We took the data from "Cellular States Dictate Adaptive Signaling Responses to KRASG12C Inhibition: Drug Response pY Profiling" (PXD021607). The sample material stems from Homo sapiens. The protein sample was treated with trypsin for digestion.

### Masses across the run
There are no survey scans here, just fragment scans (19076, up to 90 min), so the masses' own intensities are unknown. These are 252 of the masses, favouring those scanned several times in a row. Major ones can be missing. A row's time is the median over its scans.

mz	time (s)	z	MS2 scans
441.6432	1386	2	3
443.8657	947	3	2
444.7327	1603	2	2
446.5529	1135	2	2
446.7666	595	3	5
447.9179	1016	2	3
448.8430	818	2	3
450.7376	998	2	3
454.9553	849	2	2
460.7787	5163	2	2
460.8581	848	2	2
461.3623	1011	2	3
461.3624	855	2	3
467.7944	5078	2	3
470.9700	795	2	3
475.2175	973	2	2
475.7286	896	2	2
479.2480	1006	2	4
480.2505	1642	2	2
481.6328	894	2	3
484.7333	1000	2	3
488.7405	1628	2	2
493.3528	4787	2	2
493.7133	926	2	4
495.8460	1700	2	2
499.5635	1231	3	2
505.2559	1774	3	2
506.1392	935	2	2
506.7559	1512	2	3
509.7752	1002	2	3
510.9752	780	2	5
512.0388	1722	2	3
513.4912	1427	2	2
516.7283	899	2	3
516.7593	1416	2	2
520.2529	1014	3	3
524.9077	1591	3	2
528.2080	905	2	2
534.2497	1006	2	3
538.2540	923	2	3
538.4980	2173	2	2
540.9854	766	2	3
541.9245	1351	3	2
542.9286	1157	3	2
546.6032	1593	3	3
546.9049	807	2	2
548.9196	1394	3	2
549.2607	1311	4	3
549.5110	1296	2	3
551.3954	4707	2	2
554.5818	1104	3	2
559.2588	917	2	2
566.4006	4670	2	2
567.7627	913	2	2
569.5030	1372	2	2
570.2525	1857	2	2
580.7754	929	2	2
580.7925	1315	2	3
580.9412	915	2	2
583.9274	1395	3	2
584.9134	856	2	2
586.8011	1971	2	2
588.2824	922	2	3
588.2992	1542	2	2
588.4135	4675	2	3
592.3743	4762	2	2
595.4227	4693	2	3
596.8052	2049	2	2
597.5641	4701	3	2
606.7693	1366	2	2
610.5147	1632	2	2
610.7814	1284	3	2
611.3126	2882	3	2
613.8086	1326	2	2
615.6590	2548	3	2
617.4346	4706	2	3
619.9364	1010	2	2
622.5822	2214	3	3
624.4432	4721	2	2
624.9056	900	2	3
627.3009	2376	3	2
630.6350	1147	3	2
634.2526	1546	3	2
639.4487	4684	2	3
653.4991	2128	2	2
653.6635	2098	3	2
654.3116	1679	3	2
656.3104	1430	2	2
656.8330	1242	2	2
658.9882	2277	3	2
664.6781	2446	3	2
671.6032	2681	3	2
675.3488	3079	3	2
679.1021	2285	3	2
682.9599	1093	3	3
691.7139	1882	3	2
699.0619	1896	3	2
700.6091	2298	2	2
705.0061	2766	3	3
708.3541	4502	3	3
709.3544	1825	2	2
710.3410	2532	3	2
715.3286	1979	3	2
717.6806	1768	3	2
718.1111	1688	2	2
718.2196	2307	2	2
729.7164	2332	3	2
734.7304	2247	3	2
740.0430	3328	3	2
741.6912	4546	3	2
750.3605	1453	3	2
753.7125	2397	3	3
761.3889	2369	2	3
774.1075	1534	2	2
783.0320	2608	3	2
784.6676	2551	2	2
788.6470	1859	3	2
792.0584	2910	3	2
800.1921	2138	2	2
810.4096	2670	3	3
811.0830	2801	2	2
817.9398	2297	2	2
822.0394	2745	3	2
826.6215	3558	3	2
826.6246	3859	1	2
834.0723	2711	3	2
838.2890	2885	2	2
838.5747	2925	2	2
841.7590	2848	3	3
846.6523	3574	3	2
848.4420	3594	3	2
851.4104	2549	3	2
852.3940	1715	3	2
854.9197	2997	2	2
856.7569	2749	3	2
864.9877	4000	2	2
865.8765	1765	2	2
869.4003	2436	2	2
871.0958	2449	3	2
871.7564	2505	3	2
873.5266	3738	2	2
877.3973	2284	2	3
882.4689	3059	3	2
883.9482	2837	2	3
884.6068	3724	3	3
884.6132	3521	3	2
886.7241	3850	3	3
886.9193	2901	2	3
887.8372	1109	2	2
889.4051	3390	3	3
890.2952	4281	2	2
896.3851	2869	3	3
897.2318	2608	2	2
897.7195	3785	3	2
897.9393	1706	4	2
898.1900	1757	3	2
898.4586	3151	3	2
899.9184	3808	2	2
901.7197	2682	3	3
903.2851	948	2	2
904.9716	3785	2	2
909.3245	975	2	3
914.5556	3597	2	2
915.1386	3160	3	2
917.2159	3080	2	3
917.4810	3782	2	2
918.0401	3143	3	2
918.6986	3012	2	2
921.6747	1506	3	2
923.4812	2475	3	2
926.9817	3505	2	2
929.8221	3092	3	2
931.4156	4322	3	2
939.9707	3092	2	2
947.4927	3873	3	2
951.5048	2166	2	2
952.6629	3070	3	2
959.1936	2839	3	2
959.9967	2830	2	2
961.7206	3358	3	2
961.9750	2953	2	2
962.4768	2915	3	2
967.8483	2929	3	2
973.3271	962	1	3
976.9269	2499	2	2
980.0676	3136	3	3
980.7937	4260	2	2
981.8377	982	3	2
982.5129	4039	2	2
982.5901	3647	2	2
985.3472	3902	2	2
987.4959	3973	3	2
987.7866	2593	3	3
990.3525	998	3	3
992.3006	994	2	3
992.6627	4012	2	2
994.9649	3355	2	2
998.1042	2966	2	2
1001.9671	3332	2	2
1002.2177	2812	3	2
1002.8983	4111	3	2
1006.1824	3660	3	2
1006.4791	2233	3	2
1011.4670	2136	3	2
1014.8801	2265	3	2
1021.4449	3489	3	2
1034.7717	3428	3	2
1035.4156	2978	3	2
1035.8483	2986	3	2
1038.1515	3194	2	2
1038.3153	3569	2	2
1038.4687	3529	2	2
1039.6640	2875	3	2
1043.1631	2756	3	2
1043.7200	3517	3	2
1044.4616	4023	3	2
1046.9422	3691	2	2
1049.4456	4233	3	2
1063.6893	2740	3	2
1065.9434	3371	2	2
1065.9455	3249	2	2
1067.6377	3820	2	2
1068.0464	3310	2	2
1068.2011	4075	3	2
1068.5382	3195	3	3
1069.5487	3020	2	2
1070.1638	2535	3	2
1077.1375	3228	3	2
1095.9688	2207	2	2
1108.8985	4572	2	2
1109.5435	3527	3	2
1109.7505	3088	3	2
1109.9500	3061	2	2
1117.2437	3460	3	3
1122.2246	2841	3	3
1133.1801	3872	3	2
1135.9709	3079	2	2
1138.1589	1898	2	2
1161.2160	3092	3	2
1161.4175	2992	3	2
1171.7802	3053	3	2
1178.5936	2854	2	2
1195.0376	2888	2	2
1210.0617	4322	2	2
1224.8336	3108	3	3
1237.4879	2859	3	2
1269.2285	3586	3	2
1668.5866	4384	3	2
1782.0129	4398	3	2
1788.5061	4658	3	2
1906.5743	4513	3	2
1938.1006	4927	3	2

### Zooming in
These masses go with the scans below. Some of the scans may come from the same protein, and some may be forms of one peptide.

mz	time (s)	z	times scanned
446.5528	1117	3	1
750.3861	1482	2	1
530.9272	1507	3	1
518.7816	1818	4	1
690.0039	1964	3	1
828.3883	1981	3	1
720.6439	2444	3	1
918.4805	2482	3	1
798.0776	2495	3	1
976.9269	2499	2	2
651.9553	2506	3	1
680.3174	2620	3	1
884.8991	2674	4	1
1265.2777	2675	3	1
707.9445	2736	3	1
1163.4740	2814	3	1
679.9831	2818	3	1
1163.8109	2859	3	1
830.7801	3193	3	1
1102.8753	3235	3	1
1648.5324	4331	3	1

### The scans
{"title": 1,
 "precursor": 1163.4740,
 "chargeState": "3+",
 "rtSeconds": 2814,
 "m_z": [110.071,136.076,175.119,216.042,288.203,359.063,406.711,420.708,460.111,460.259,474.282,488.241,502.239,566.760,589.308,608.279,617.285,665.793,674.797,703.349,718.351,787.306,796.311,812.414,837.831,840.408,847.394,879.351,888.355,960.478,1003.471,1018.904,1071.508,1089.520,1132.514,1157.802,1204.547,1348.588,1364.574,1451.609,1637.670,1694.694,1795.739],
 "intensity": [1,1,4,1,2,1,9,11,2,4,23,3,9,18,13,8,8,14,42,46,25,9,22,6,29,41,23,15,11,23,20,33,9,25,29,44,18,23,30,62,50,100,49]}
Sequence: [TMT6plex]-TEQDHYETDY[Phospho]TTGGESC[Carbamidomethyl]DELEEDWIR isolated at M+1 (prob. 80%); alternatively [TMT6plex]-TEQDHYETDYT[Phospho]TGGESC[Carbamidomethyl]DELEEDWIR isolated at M+1 (prob. 10%); alternatively [TMT6plex]-TEQDHYET[Phospho]DYTTGGESC[Carbamidomethyl]DELEEDWIR isolated at M+1 (prob. 5%)
Protein: Occludin (OCLN, Q16625)
Labelled peaks (top candidate):
| m/z | ion |
|---|---|
| 110.071 | immonium H |
| 136.076 | immonium Y |
| 175.119 | y1 |
| 216.042 | immonium Y(ph) |
| 288.203 | y2 |
| 359.063 | DY[Phospho] internal |
| 420.708 | b5++ |
| 460.111 | TDY[Phospho] internal |
| 460.259 | b2 |
| 474.282 | y3 |
| 502.239 | b6++ |
| 566.760 | b7++ |
| 589.308 | y4 |
| 608.279 | b8-H2O++ |
| 617.285 | b8++ |
| 665.793 | b9-H2O++ |
| 674.797 | b9++ |
| 703.349 | b4 |
| 718.351 | y5 |
| 787.306 | b10-H2O++ |
| 796.311 | b10++ |
| 812.414 | a5 |
| 837.831 | b11-H2O++ |
| 840.408 | b5 |
| 847.394 | y6 |
| 888.355 | b12-H2O++ |
| 960.478 | y7 |
| 1003.471 | b6 |
| 1018.904 | b15++ |
| 1071.508 | y8-H2O |
| 1089.520 | y8 |
| 1132.514 | b7 |
| 1204.547 | y9 |
| 1348.588 | b9 |
| 1364.574 | y10 |
| 1451.609 | y11 |
| 1637.670 | y13 |
| 1694.694 | y14 |
| 1795.739 | y15 |

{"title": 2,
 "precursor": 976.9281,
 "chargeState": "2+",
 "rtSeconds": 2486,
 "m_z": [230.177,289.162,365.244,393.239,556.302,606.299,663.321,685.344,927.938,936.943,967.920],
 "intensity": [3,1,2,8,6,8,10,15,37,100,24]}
Sequence: [TMT6plex]-YYEGY[Phospho]YAAGPGYGGR (prob. 50%); alternatively [TMT6plex]-YYEGYY[Phospho]AAGPGYGGR (prob. 40%)
Protein: Lipoma-preferred partner (LPP, Q93052)
Labelled peaks (top candidate):
| m/z | ion |
|---|---|
| 289.162 | y3 |
| 365.244 | a1 |
| 393.239 | b1 |
| 556.302 | b2 |
| 606.299 | y6 |
| 663.321 | y7 |
| 685.344 | b3 |
| 927.938 | p-H3PO4++ |
| 967.920 | p-H2O++ |

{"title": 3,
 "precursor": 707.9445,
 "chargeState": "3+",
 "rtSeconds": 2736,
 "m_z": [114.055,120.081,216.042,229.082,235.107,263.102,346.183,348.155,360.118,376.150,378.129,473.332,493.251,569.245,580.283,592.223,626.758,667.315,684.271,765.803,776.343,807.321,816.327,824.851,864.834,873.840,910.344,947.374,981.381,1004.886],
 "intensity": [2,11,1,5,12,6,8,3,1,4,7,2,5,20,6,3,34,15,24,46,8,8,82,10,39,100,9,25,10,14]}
Sequence: [Acetyl]-ADFDTYDDRAY[Phospho]SSFGGGR (prob. 99%)
Protein: Eukaryotic translation initiation factor 4H (EIF4H, Q15056)
Labelled peaks:
| m/z | ion |
|---|---|
| 114.055 | b1 |
| 120.081 | immonium F |
| 216.042 | immonium Y(ph) |
| 229.082 | b2 |
| 235.107 | SF internal |
| 263.102 | DF internal |
| 346.183 | y4 |
| 348.155 | a3 |
| 376.150 | b3 |
| 378.129 | DFD internal |
| 493.251 | y5 |
| 569.245 | y10++ |
| 580.283 | y6 |
| 592.223 | b5 |
| 626.758 | y11++ |
| 667.315 | y7 |
| 684.271 | y12++ |
| 765.803 | y13++ |
| 807.321 | y14-H2O++ |
| 816.327 | y14++ |
| 864.834 | y15-H2O++ |
| 873.840 | y15++ |
| 910.344 | y8 |
| 947.374 | y16++ |
| 981.381 | y9 |
| 1004.886 | y17++ |

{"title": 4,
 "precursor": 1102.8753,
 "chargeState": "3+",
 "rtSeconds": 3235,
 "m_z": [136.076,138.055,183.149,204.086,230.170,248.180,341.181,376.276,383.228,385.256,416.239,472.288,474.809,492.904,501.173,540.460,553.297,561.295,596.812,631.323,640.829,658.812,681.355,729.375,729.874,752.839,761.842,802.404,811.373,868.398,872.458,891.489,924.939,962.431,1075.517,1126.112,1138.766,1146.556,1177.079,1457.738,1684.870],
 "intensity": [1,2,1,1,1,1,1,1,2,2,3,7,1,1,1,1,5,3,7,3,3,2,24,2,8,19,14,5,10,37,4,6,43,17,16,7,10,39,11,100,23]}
Sequence: [TMT6plex]-ADHQPLTEASY[Phospho]VNLPTIALC[Carbamidomethyl]NTDSPLR isolated at M+1 (prob. 80%); alternatively [TMT6plex]-ADHQPLTEAS[Phospho]YVNLPTIALC[Carbamidomethyl]NTDSPLR isolated at M+1 (prob. 20%)
Protein: Small ribosomal subunit protein uS2B (RPSA2, A0A8I5KQE6) (or a close relative)
Labelled peaks (top candidate):
| m/z | ion |
|---|---|
| 136.076 | immonium Y |
| 230.170 | tag ion |
| 341.181 | b4++ |
| 383.228 | PTIA internal |
| 385.256 | y3 |
| 416.239 | b2 |
| 472.288 | y4 |
| 501.173 | ASY[Phospho]V internal |
| 553.297 | b3 |
| 561.295 | b8++ |
| 596.812 | b9++ |
| 631.323 | b10-H2O++ |
| 681.355 | b4 |
| 729.375 | y13++ |
| 729.874 | y13++ 13C |
| 752.839 | b11-H2O++ |
| 761.842 | b11++ |
| 802.404 | y7 |
| 811.373 | b12++ |
| 868.398 | b13++ |
| 891.489 | b6 |
| 924.939 | b14++ |
| 962.431 | y8 |
| 1075.517 | y9 |
| 1146.556 | y10 |
| 1457.738 | y13 |
| 1684.870 | y15 |

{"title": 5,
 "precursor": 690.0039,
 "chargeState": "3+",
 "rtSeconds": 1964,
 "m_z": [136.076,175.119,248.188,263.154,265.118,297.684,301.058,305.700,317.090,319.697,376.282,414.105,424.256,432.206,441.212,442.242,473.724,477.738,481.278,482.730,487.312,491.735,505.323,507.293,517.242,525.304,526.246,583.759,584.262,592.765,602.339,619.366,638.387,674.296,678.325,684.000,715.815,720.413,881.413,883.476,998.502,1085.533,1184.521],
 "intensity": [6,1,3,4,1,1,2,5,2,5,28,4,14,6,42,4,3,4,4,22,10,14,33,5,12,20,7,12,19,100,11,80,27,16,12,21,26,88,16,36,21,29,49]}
Sequence: [TMT6plex]-GHTLY[Phospho]TSDYTNEK[TMT6plex] isolated at M+1 (prob. 99%)
Protein: Rho GTPase-activating protein 12 (ARHGAP12, Q8IWW6)
Labelled peaks:
| m/z | ion |
|---|---|
| 136.076 | immonium Y |
| 263.154 | b3++ |
| 265.118 | YT internal |
| 319.697 | b4++ |
| 376.282 | y1 |
| 424.256 | b2 |
| 432.206 | b5-H2O++ |
| 441.212 | b5++ |
| 442.242 | y5++ |
| 482.730 | b6-H2O++ |
| 487.312 | y2-H2O |
| 491.735 | b6++ |
| 505.323 | y2 |
| 507.293 | b3-H2O |
| 525.304 | b3 |
| 526.246 | b7-H2O++ |
| 583.759 | b8-H2O++ |
| 584.262 | b8-H2O++ 13C |
| 592.765 | b8++ |
| 602.339 | y3-NH3 |
| 619.366 | y3 |
| 638.387 | b4 |
| 674.296 | b9++ |
| 684.000 | p-NH3+++ |
| 715.815 | b10-H2O++ |
| 720.413 | y4 |
| 881.413 | b5 |
| 883.476 | y5 |
| 998.502 | y6 |
| 1085.533 | y7 |
| 1184.521 | b8 |

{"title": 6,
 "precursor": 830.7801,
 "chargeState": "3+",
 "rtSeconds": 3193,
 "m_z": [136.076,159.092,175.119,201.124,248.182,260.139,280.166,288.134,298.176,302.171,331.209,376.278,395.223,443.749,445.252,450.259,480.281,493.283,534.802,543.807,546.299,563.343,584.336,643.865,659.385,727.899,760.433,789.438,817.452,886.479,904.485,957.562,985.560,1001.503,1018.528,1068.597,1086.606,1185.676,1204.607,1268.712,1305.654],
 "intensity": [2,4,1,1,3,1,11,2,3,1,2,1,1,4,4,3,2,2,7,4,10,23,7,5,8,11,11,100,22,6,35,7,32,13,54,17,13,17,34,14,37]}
Sequence: [TMT6plex]-GYLPEPVTVTWNSGTLTNGVR (prob. 99%)
Labelled peaks:
| m/z | ion |
|---|---|
| 136.076 | immonium Y |
| 159.092 | immonium W |
| 175.119 | y1 |
| 201.124 | VT internal |
| 260.139 | TW-CO internal |
| 280.166 | PVT-H2O internal |
| 288.134 | TW internal |
| 298.176 | PVT internal |
| 302.171 | TVT internal |
| 331.209 | y3 |
| 445.252 | y4 |
| 450.259 | b2 |
| 546.299 | y5 |
| 563.343 | b3 |
| 659.385 | y6 |
| 760.433 | y7 |
| 789.438 | b5 |
| 817.452 | y8 |
| 886.479 | b6 |
| 904.485 | y9 |
| 957.562 | a7 |
| 985.560 | b7 |
| 1001.503 | y10-NH3 |
| 1018.528 | y10 |
| 1068.597 | b8-H2O |
| 1086.606 | b8 |
| 1185.676 | b9 |
| 1204.607 | y11 |
| 1268.712 | b10-H2O |
| 1305.654 | y12 |

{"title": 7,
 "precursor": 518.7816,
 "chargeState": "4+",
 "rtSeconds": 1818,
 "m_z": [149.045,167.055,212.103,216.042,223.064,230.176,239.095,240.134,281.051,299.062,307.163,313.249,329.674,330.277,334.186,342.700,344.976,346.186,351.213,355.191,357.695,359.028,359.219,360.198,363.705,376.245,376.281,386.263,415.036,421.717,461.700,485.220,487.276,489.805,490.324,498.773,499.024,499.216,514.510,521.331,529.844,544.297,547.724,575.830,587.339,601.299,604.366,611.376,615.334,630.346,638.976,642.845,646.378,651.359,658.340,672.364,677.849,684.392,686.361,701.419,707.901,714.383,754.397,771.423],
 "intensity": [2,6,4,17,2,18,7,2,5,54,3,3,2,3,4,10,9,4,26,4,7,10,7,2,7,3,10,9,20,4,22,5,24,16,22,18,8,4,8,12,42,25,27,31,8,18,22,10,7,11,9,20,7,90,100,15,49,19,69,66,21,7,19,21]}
Sequence: [TMT6plex]-EQGNIY[Phospho]K[TMT6plex]PNNK[TMT6plex] (prob. 90%)
Protein: Caveolin-1 (CAV1, Q03135)
Labelled peaks:
| m/z | ion |
|---|---|
| 212.103 | PN internal |
| 216.042 | immonium Y(ph) |
| 342.700 | y4-NH3++ |
| 351.213 | y4++ |
| 359.219 | b1 |
| 376.281 | y1 |
| 487.276 | b2 |
| 490.324 | y2 |
| 521.331 | y5-NH3++ |
| 529.844 | y5++ |
| 544.297 | b3 |
| 587.339 | y3-NH3 |
| 601.299 | Y[Phospho]K[TMT6plex] internal |
| 604.366 | y3 |
| 630.346 | a4 |
| 642.845 | y6-NH3++ |
| 651.359 | y6++ |
| 658.340 | b4 |
| 677.849 | b7-NH3++ |
| 684.392 | y4-NH3 |
| 686.361 | b7++ |
| 701.419 | y4 |
| 707.901 | y7++ |
| 714.383 | IY[Phospho]K[TMT6plex] internal |
| 754.397 | b5-NH3 |
| 771.423 | b5 |

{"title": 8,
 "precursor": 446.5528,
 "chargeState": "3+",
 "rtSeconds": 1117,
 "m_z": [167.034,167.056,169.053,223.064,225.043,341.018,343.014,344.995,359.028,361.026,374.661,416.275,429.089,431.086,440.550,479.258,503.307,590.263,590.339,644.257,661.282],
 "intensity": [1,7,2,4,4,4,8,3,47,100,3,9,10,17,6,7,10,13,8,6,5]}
Sequence: [TMT6plex]-SVSSSSY[Phospho]RR (prob. 95%)
Protein: Vimentin (VIM, P08670)
Labelled peaks:
| m/z | ion |
|---|---|
| 374.661 | y5++ |
| 416.275 | b2 |
| 440.550 | p-H2O+++ |
| 503.307 | b3 |
| 590.339 | b4 |
| 644.257 | y4-NH3 |
| 661.282 | y4 |

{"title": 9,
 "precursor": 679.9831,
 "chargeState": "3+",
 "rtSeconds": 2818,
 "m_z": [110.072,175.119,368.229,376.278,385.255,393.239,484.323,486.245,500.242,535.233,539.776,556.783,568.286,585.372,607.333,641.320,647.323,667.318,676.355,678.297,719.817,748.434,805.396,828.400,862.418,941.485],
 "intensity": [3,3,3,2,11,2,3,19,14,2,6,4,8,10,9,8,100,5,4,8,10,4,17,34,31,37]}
Sequence: [TMT6plex]-YVDS[Phospho]EGHLY[Phospho]TVPIR (prob. 99%)
Protein: Caveolin-1 (CAV1, Q03135)
Labelled peaks:
| m/z | ion |
|---|---|
| 110.072 | immonium H |
| 175.119 | y1 |
| 368.229 | y3-NH3 |
| 385.255 | y3 |
| 484.323 | y4 |
| 500.242 | b7-H3PO4++ |
| 539.776 | y8++ |
| 556.783 | b8-H3PO4++ |
| 568.286 | y9++ |
| 585.372 | y5 |
| 607.333 | b3 |
| 647.323 | p-H3PO4+++ |
| 667.318 | y11-H3PO4++ |
| 676.355 | b4-H3PO4 |
| 678.297 | b9-H3PO4++ |
| 805.396 | b5-H3PO4 |
| 828.400 | y6 |
| 862.418 | b6-H3PO4 |
| 941.485 | y7 |

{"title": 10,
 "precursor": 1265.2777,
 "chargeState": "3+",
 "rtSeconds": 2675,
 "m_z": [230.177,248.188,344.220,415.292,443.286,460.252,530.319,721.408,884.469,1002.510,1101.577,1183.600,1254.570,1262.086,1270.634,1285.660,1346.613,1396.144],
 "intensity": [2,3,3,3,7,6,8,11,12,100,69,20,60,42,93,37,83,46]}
Sequence: [TMT6plex]-NVSAGTQDVPSPPSDY[Phospho]VERVDSPMAYSSNGK[TMT6plex] isolated at M+1 (prob. 90%)
Protein: Occludin (OCLN, Q16625)
Labelled peaks:
| m/z | ion |
|---|---|
| 415.292 | a2 |
| 443.286 | b2 |
| 530.319 | b3 |
| 721.408 | y5 |
| 884.469 | y6 |
| 1002.510 | b8 |
| 1101.577 | b9 |
| 1183.600 | y9 |
| 1254.570 | y20++ |
| 1262.086 | b21++ |
| 1270.634 | y10 |
| 1285.660 | b11 |
| 1346.613 | y22++ |
| 1396.144 | y23++ |

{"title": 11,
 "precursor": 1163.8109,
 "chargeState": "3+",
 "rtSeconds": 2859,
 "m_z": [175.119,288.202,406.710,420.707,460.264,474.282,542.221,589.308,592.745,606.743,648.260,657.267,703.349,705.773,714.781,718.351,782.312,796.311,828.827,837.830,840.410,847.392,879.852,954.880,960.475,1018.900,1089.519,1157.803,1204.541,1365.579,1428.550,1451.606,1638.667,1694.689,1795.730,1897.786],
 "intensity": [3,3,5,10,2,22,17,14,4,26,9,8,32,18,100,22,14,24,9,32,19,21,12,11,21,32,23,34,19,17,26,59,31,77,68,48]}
Sequence: [TMT6plex]-TEQDHY[Phospho]ETDYTTGGESC[Carbamidomethyl]DELEEDWIR isolated at M+2 (prob. 99%)
Protein: Occludin (OCLN, Q16625)
Labelled peaks:
| m/z | ion |
|---|---|
| 175.119 | y1 |
| 288.202 | y2 |
| 420.707 | b5++ |
| 460.264 | b2 |
| 474.282 | y3 |
| 542.221 | b6++ |
| 589.308 | y4 |
| 606.743 | b7++ |
| 648.260 | b8-H2O++ |
| 657.267 | b8++ |
| 703.349 | b4 |
| 705.773 | b9-H2O++ |
| 714.781 | b9++ |
| 718.351 | y5 |
| 782.312 | y12-NH3++ |
| 796.311 | b10++ |
| 837.830 | b11-H2O++ |
| 840.410 | b5 |
| 847.392 | y6 |
| 960.475 | y7 |
| 1018.900 | b15++ |
| 1089.519 | y8 |
| 1204.541 | y9 |
| 1428.550 | b9 |
| 1451.606 | y11 |
| 1694.689 | y14 |
| 1795.730 | y15 |

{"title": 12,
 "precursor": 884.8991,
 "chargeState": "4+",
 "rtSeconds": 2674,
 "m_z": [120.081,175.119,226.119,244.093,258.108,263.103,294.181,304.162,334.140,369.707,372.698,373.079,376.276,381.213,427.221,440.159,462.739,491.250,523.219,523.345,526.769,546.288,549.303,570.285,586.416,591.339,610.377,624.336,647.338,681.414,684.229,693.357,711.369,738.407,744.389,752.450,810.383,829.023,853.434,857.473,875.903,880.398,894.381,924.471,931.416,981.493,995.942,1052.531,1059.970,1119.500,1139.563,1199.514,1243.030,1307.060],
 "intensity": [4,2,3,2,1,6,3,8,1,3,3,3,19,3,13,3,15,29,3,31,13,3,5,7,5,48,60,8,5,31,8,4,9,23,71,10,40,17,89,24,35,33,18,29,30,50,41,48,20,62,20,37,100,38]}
Sequence: [TMT6plex]-TPYFDAGASC[Carbamidomethyl]TEQEMPRY[Phospho]HELPTLEER (prob. 99%)
Protein: Nectin-2 (NECTIN2, Q92692)
Labelled peaks:
| m/z | ion |
|---|---|
| 120.081 | immonium F |
| 175.119 | y1 |
| 244.093 | DAG internal |
| 258.108 | EQ internal |
| 263.103 | FD internal |
| 304.162 | y2 |
| 334.140 | FDA internal |
| 372.698 | y6++ |
| 523.219 | PYFD internal |
| 546.288 | y4 |
| 591.339 | b3 |
| 647.338 | y5 |
| 738.407 | b4 |
| 744.389 | y6 |
| 810.383 | y12++ |
| 829.023 | y19+++ |
| 853.434 | b5 |
| 857.473 | y7 |
| 875.903 | y13++ |
| 880.398 | p-H2O++++ |
| 924.471 | b6 |
| 931.416 | y14-H2O++ |
| 981.493 | b7 |
| 995.942 | y15-NH3++ |
| 1052.531 | b8 |
| 1059.970 | y16-H2O++ |
| 1119.500 | y17++ |
| 1139.563 | b9 |
| 1199.514 | y18++ |
| 1243.030 | y19++ |
| 1307.060 | y21++ |

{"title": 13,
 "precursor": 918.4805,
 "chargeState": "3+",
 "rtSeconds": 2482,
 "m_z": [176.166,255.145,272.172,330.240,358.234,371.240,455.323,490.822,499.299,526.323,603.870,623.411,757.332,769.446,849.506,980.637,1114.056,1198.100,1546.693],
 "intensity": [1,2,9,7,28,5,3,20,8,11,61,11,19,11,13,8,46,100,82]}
Sequence: [TMT6plex]-QPAPK[TMT6plex]PEPSFSEY[Phospho]ASVQVPR isolated at M+1 (prob. 90%)
Protein: Tyrosine-protein phosphatase non-receptor type substrate 1 (SIRPA, P78324)
Labelled peaks:
| m/z | ion |
|---|---|
| 255.145 | y2-NH3 |
| 272.172 | y2 |
| 330.240 | a1 |
| 358.234 | b1 |
| 371.240 | y3 |
| 455.323 | PK[TMT6plex] internal |
| 490.822 | b5++ |
| 499.299 | y4 |
| 526.323 | b3 |
| 603.870 | b7++ |
| 623.411 | PAPK[TMT6plex] internal |
| 769.446 | b10++ |
| 849.506 | PAPK[TMT6plex]PE internal |
| 980.637 | b5 |
| 1114.056 | y17++ |
| 1198.100 | y19++ |
| 1546.693 | y13 |

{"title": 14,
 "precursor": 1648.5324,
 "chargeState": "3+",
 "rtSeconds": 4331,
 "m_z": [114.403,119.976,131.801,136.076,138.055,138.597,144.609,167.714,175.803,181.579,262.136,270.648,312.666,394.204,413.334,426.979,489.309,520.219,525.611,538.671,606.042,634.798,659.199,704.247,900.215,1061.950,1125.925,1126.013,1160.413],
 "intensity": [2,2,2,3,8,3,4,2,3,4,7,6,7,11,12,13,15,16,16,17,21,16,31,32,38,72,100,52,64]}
Sequence: unknown

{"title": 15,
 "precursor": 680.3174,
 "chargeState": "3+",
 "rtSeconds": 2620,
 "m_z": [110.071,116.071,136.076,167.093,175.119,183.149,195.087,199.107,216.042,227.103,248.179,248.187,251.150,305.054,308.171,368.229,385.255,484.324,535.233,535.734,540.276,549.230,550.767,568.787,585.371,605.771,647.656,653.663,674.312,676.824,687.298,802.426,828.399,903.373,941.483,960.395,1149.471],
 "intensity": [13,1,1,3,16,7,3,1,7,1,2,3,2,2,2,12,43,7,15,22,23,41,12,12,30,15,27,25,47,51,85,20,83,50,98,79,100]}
Sequence: [TMT6plex]-Y[Phospho]VDSEGHLY[Phospho]TVPIR isolated at M+1 (prob. 95%)
Protein: Caveolin-1 (CAV1, Q03135)
Labelled peaks:
| m/z | ion |
|---|---|
| 110.071 | immonium H |
| 136.076 | immonium Y |
| 167.093 | GH-CO internal |
| 175.119 | y1 |
| 195.087 | GH internal |
| 216.042 | immonium Y(ph) |
| 251.150 | HL internal |
| 308.171 | GHL internal |
| 368.229 | y3-NH3 |
| 385.255 | y3 |
| 484.324 | y4 |
| 549.230 | b7++ |
| 585.371 | y5 |
| 605.771 | b8++ |
| 674.312 | p-NH3+++ |
| 687.298 | b3 |
| 828.399 | y6 |
| 903.373 | b5 |
| 941.483 | y7 |
| 960.395 | b6 |

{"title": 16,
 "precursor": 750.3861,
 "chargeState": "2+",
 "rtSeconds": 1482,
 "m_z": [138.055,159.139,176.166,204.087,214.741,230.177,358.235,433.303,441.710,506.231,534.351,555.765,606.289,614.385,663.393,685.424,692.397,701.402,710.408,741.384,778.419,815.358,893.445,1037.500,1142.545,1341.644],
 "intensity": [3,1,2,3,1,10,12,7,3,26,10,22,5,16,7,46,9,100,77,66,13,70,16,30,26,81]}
Sequence: [TMT6plex]-QVY[Phospho]DAHTK[TMT6plex] (prob. 85%)
Protein: Caveolin-1 (CAV1, Q03135)
Labelled peaks:
| m/z | ion |
|---|---|
| 614.385 | y3 |
| 685.424 | y4 |
| 701.402 | p-H3PO4++ |
| 741.384 | p-H2O++ |
| 815.358 | b4 |
| 1142.545 | y7 |

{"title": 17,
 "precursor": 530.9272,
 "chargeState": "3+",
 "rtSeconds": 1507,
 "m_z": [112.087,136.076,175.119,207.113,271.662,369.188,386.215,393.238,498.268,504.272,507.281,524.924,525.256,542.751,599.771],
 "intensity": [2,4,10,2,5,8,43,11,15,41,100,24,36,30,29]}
Sequence: [TMT6plex]-YNPY[Phospho]TTRPNR (prob. 75%); alternatively [TMT6plex]-YNPYTT[Phospho]RPNR (prob. 10%); alternatively [TMT6plex]-YNPYT[Phospho]TRPNR (prob. 10%)
Protein: Nuclear RNA export factor 1 (NXF1, Q9UBU9)
Labelled peaks (top candidate):
| m/z | ion |
|---|---|
| 112.087 | immonium R-NH3 |
| 136.076 | immonium Y |
| 175.119 | y1 |
| 271.662 | y4++ |
| 369.188 | y3-NH3 |
| 386.215 | y3 |
| 393.238 | b1 |
| 498.268 | p-H3PO4+++ |
| 507.281 | b2 |
| 524.924 | p-H2O+++ |
| 525.256 | p-NH3+++ |
| 542.751 | y8++ |
| 599.771 | y9++ |

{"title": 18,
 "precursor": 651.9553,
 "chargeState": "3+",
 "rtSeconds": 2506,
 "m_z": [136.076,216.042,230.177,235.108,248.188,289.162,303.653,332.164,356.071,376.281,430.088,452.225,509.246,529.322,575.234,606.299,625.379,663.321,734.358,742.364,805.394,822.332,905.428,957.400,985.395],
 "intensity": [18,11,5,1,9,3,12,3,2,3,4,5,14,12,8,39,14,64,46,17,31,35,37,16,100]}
Sequence: [TMT6plex]-YY[Phospho]EGYYAAGPGYGGR isolated at M+1 (prob. 70%); alternatively [TMT6plex]-Y[Phospho]YEGYYAAGPGYGGR isolated at M+1 (prob. 20%); alternatively [TMT6plex]-YYEGY[Phospho]YAAGPGYGGR isolated at M+1 (prob. 5%)
Protein: Lipoma-preferred partner (LPP, Q93052)
Labelled peaks (top candidate):
| m/z | ion |
|---|---|
| 136.076 | immonium Y |
| 216.042 | immonium Y(ph) |
| 235.108 | YA internal |
| 289.162 | y3 |
| 303.653 | y6++ |
| 332.164 | y7++ |
| 452.225 | y4 |
| 509.246 | y5 |
| 606.299 | y6 |
| 663.321 | y7 |
| 734.358 | y8 |
| 805.394 | y9 |
| 822.332 | b4 |
| 957.400 | a5 |
| 985.395 | b5 |

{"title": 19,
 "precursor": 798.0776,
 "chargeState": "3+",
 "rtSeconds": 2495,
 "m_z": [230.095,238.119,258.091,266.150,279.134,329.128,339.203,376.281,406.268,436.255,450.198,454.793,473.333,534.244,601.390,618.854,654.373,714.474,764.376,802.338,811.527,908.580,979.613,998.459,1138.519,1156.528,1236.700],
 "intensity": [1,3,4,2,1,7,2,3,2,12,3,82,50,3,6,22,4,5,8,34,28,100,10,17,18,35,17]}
Sequence: [TMT6plex]-Y[Phospho]ITDPVSAPC[Carbamidomethyl]APPLQPK[TMT6plex] (prob. 50%); alternatively [TMT6plex]-YIT[Phospho]DPVSAPC[Carbamidomethyl]APPLQPK[TMT6plex] (prob. 25%); alternatively [TMT6plex]-YITDPVS[Phospho]APC[Carbamidomethyl]APPLQPK[TMT6plex] (prob. 15%)
Protein: Lipoma-preferred partner (LPP, Q93052)
Labelled peaks (top candidate):
| m/z | ion |
|---|---|
| 230.095 | PC[Carbamidomethyl]-CO internal |
| 258.091 | PC[Carbamidomethyl] internal |
| 266.150 | APP internal |
| 329.128 | APC[Carbamidomethyl] internal |
| 339.203 | PLQ internal |
| 376.281 | y1 |
| 406.268 | y5++ |
| 436.255 | PPLQ internal |
| 454.793 | y6++ |
| 473.333 | y2 |
| 601.390 | y3 |
| 618.854 | y9++ |
| 654.373 | y10++ |
| 714.474 | y4 |
| 811.527 | y5 |
| 908.580 | y6 |
| 979.613 | y7 |
| 1236.700 | y9 |

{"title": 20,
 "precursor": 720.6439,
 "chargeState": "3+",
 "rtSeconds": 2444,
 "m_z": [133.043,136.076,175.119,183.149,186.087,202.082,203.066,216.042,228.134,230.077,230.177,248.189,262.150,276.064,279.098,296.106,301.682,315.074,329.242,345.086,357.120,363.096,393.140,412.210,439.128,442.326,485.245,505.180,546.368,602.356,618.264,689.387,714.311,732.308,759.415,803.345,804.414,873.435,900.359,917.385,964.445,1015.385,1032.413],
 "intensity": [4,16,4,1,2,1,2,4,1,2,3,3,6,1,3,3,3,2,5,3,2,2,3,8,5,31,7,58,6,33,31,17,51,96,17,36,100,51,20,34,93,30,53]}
Sequence: [TMT6plex]-VIC[Carbamidomethyl]SDC[Carbamidomethyl]YDNANIY[Phospho]SR isolated at M+1 (prob. 99%)
Protein: Leucine-rich repeats and immunoglobulin-like domains protein 2 (LRIG2, O94898)
Labelled peaks:
| m/z | ion |
|---|---|
| 133.043 | immonium C(cam) |
| 136.076 | immonium Y |
| 175.119 | y1 |
| 186.087 | NA internal |
| 202.082 | DN-CO internal |
| 203.066 | SD internal |
| 216.042 | immonium Y(ph) |
| 228.134 | NI internal |
| 230.077 | DN internal |
| 262.150 | y2 |
| 276.064 | DC[Carbamidomethyl] internal |
| 279.098 | YD internal |
| 329.242 | b1 |
| 345.086 | C[Carbamidomethyl]SD-H2O internal |
| 357.120 | IY[Phospho] internal |
| 363.096 | C[Carbamidomethyl]SD internal |
| 393.140 | YDN internal |
| 439.128 | DC[Carbamidomethyl]Y internal |
| 442.326 | b2 |
| 505.180 | y3 |
| 602.356 | b3 |
| 618.264 | y4 |
| 689.387 | b4 |
| 714.311 | p-H2O+++ |
| 732.308 | y5 |
| 803.345 | y6 |
| 804.414 | b5 |
| 900.359 | y7-NH3 |
| 917.385 | y7 |
| 964.445 | b6 |
| 1015.385 | y8-NH3 |
| 1032.413 | y8 |

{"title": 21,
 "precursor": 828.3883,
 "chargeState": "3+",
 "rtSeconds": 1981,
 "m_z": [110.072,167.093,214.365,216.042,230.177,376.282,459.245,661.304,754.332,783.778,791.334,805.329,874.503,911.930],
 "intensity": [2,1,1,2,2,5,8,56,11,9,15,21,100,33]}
Sequence: [TMT6plex]-NDSDPTY[Phospho]GQQGHPNTWK[TMT6plex] (prob. 85%)
Protein: Lipoma-preferred partner (LPP, Q93052)
Labelled peaks:
| m/z | ion |
|---|---|
| 110.072 | immonium H |
| 216.042 | immonium Y(ph) |
| 376.282 | y1 |
| 459.245 | b2 |
| 661.304 | b4 |
| 805.329 | b12++ |
| 874.503 | y5 |
| 911.930 | y13++ |

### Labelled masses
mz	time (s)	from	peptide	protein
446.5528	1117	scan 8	[TMT6plex]-SVSSSSY[Phospho]RR	VIM
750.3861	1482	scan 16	[TMT6plex]-QVY[Phospho]DAHTK[TMT6plex]	CAV1
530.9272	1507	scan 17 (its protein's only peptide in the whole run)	[TMT6plex]-YNPY[Phospho]TTRPNR (site uncertain)	NXF1 (rests on one peptide)
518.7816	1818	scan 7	[TMT6plex]-EQGNIY[Phospho]K[TMT6plex]PNNK[TMT6plex]	CAV1
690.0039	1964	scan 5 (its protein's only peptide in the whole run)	[TMT6plex]-GHTLY[Phospho]TSDYTNEK[TMT6plex] isolated at M+1	ARHGAP12 (rests on one peptide)
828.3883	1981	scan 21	[TMT6plex]-NDSDPTY[Phospho]GQQGHPNTWK[TMT6plex]	LPP
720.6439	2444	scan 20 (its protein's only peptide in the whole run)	[TMT6plex]-VIC[Carbamidomethyl]SDC[Carbamidomethyl]YDNANIY[Phospho]SR isolated at M+1	LRIG2 (rests on one peptide)
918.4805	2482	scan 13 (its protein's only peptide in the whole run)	[TMT6plex]-QPAPK[TMT6plex]PEPSFSEY[Phospho]ASVQVPR isolated at M+1	SIRPA (rests on one peptide)
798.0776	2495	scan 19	[TMT6plex]-Y[Phospho]ITDPVSAPC[Carbamidomethyl]APPLQPK[TMT6plex] (site uncertain)	LPP
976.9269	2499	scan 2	[TMT6plex]-YYEGY[Phospho]YAAGPGYGGR (site uncertain)	LPP
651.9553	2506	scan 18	[TMT6plex]-YY[Phospho]EGYYAAGPGYGGR isolated at M+1 (site uncertain)	LPP
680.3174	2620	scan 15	[TMT6plex]-Y[Phospho]VDSEGHLY[Phospho]TVPIR isolated at M+1	CAV1
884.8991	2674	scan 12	[TMT6plex]-TPYFDAGASC[Carbamidomethyl]TEQEMPRY[Phospho]HELPTLEER	NECTIN2
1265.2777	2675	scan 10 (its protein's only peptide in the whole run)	[TMT6plex]-NVSAGTQDVPSPPSDY[Phospho]VERVDSPMAYSSNGK[TMT6plex] isolated at M+1	OCLN (rests on one peptide)
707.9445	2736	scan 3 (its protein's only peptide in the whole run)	[Acetyl]-ADFDTYDDRAY[Phospho]SSFGGGR	EIF4H (rests on one peptide)
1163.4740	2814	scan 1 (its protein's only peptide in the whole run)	[TMT6plex]-TEQDHYETDY[Phospho]TTGGESC[Carbamidomethyl]DELEEDWIR isolated at M+1 (site uncertain)	OCLN (rests on one peptide)
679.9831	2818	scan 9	[TMT6plex]-YVDS[Phospho]EGHLY[Phospho]TVPIR	CAV1
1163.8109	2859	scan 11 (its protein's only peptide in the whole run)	[TMT6plex]-TEQDHY[Phospho]ETDYTTGGESC[Carbamidomethyl]DELEEDWIR isolated at M+2	OCLN (rests on one peptide)
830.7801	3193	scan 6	[TMT6plex]-GYLPEPVTVTWNSGTLTNGVR	-
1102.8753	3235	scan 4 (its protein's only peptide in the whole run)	[TMT6plex]-ADHQPLTEASY[Phospho]VNLPTIALC[Carbamidomethyl]NTDSPLR isolated at M+1 (site uncertain)	RPSA2 (or a close relative) (rests on one peptide)
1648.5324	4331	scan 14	unknown	-

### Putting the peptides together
- Scans 1, 10 and 11: 2 peptides of Occludin (OCLN, Q16625). These scans cover residues 300-330 and 393-418 of its 522 residues.
- Scans 2, 18, 19 and 21: 3 peptides of Lipoma-preferred partner (LPP, Q93052). These scans cover residues 296-327 and 355-371 of its 612 residues.
- Scans 7, 9, 15 and 16: 3 peptides of Caveolin-1 (CAV1, Q03135). These scans cover residues 6-30 and 40-47 of its 178 residues.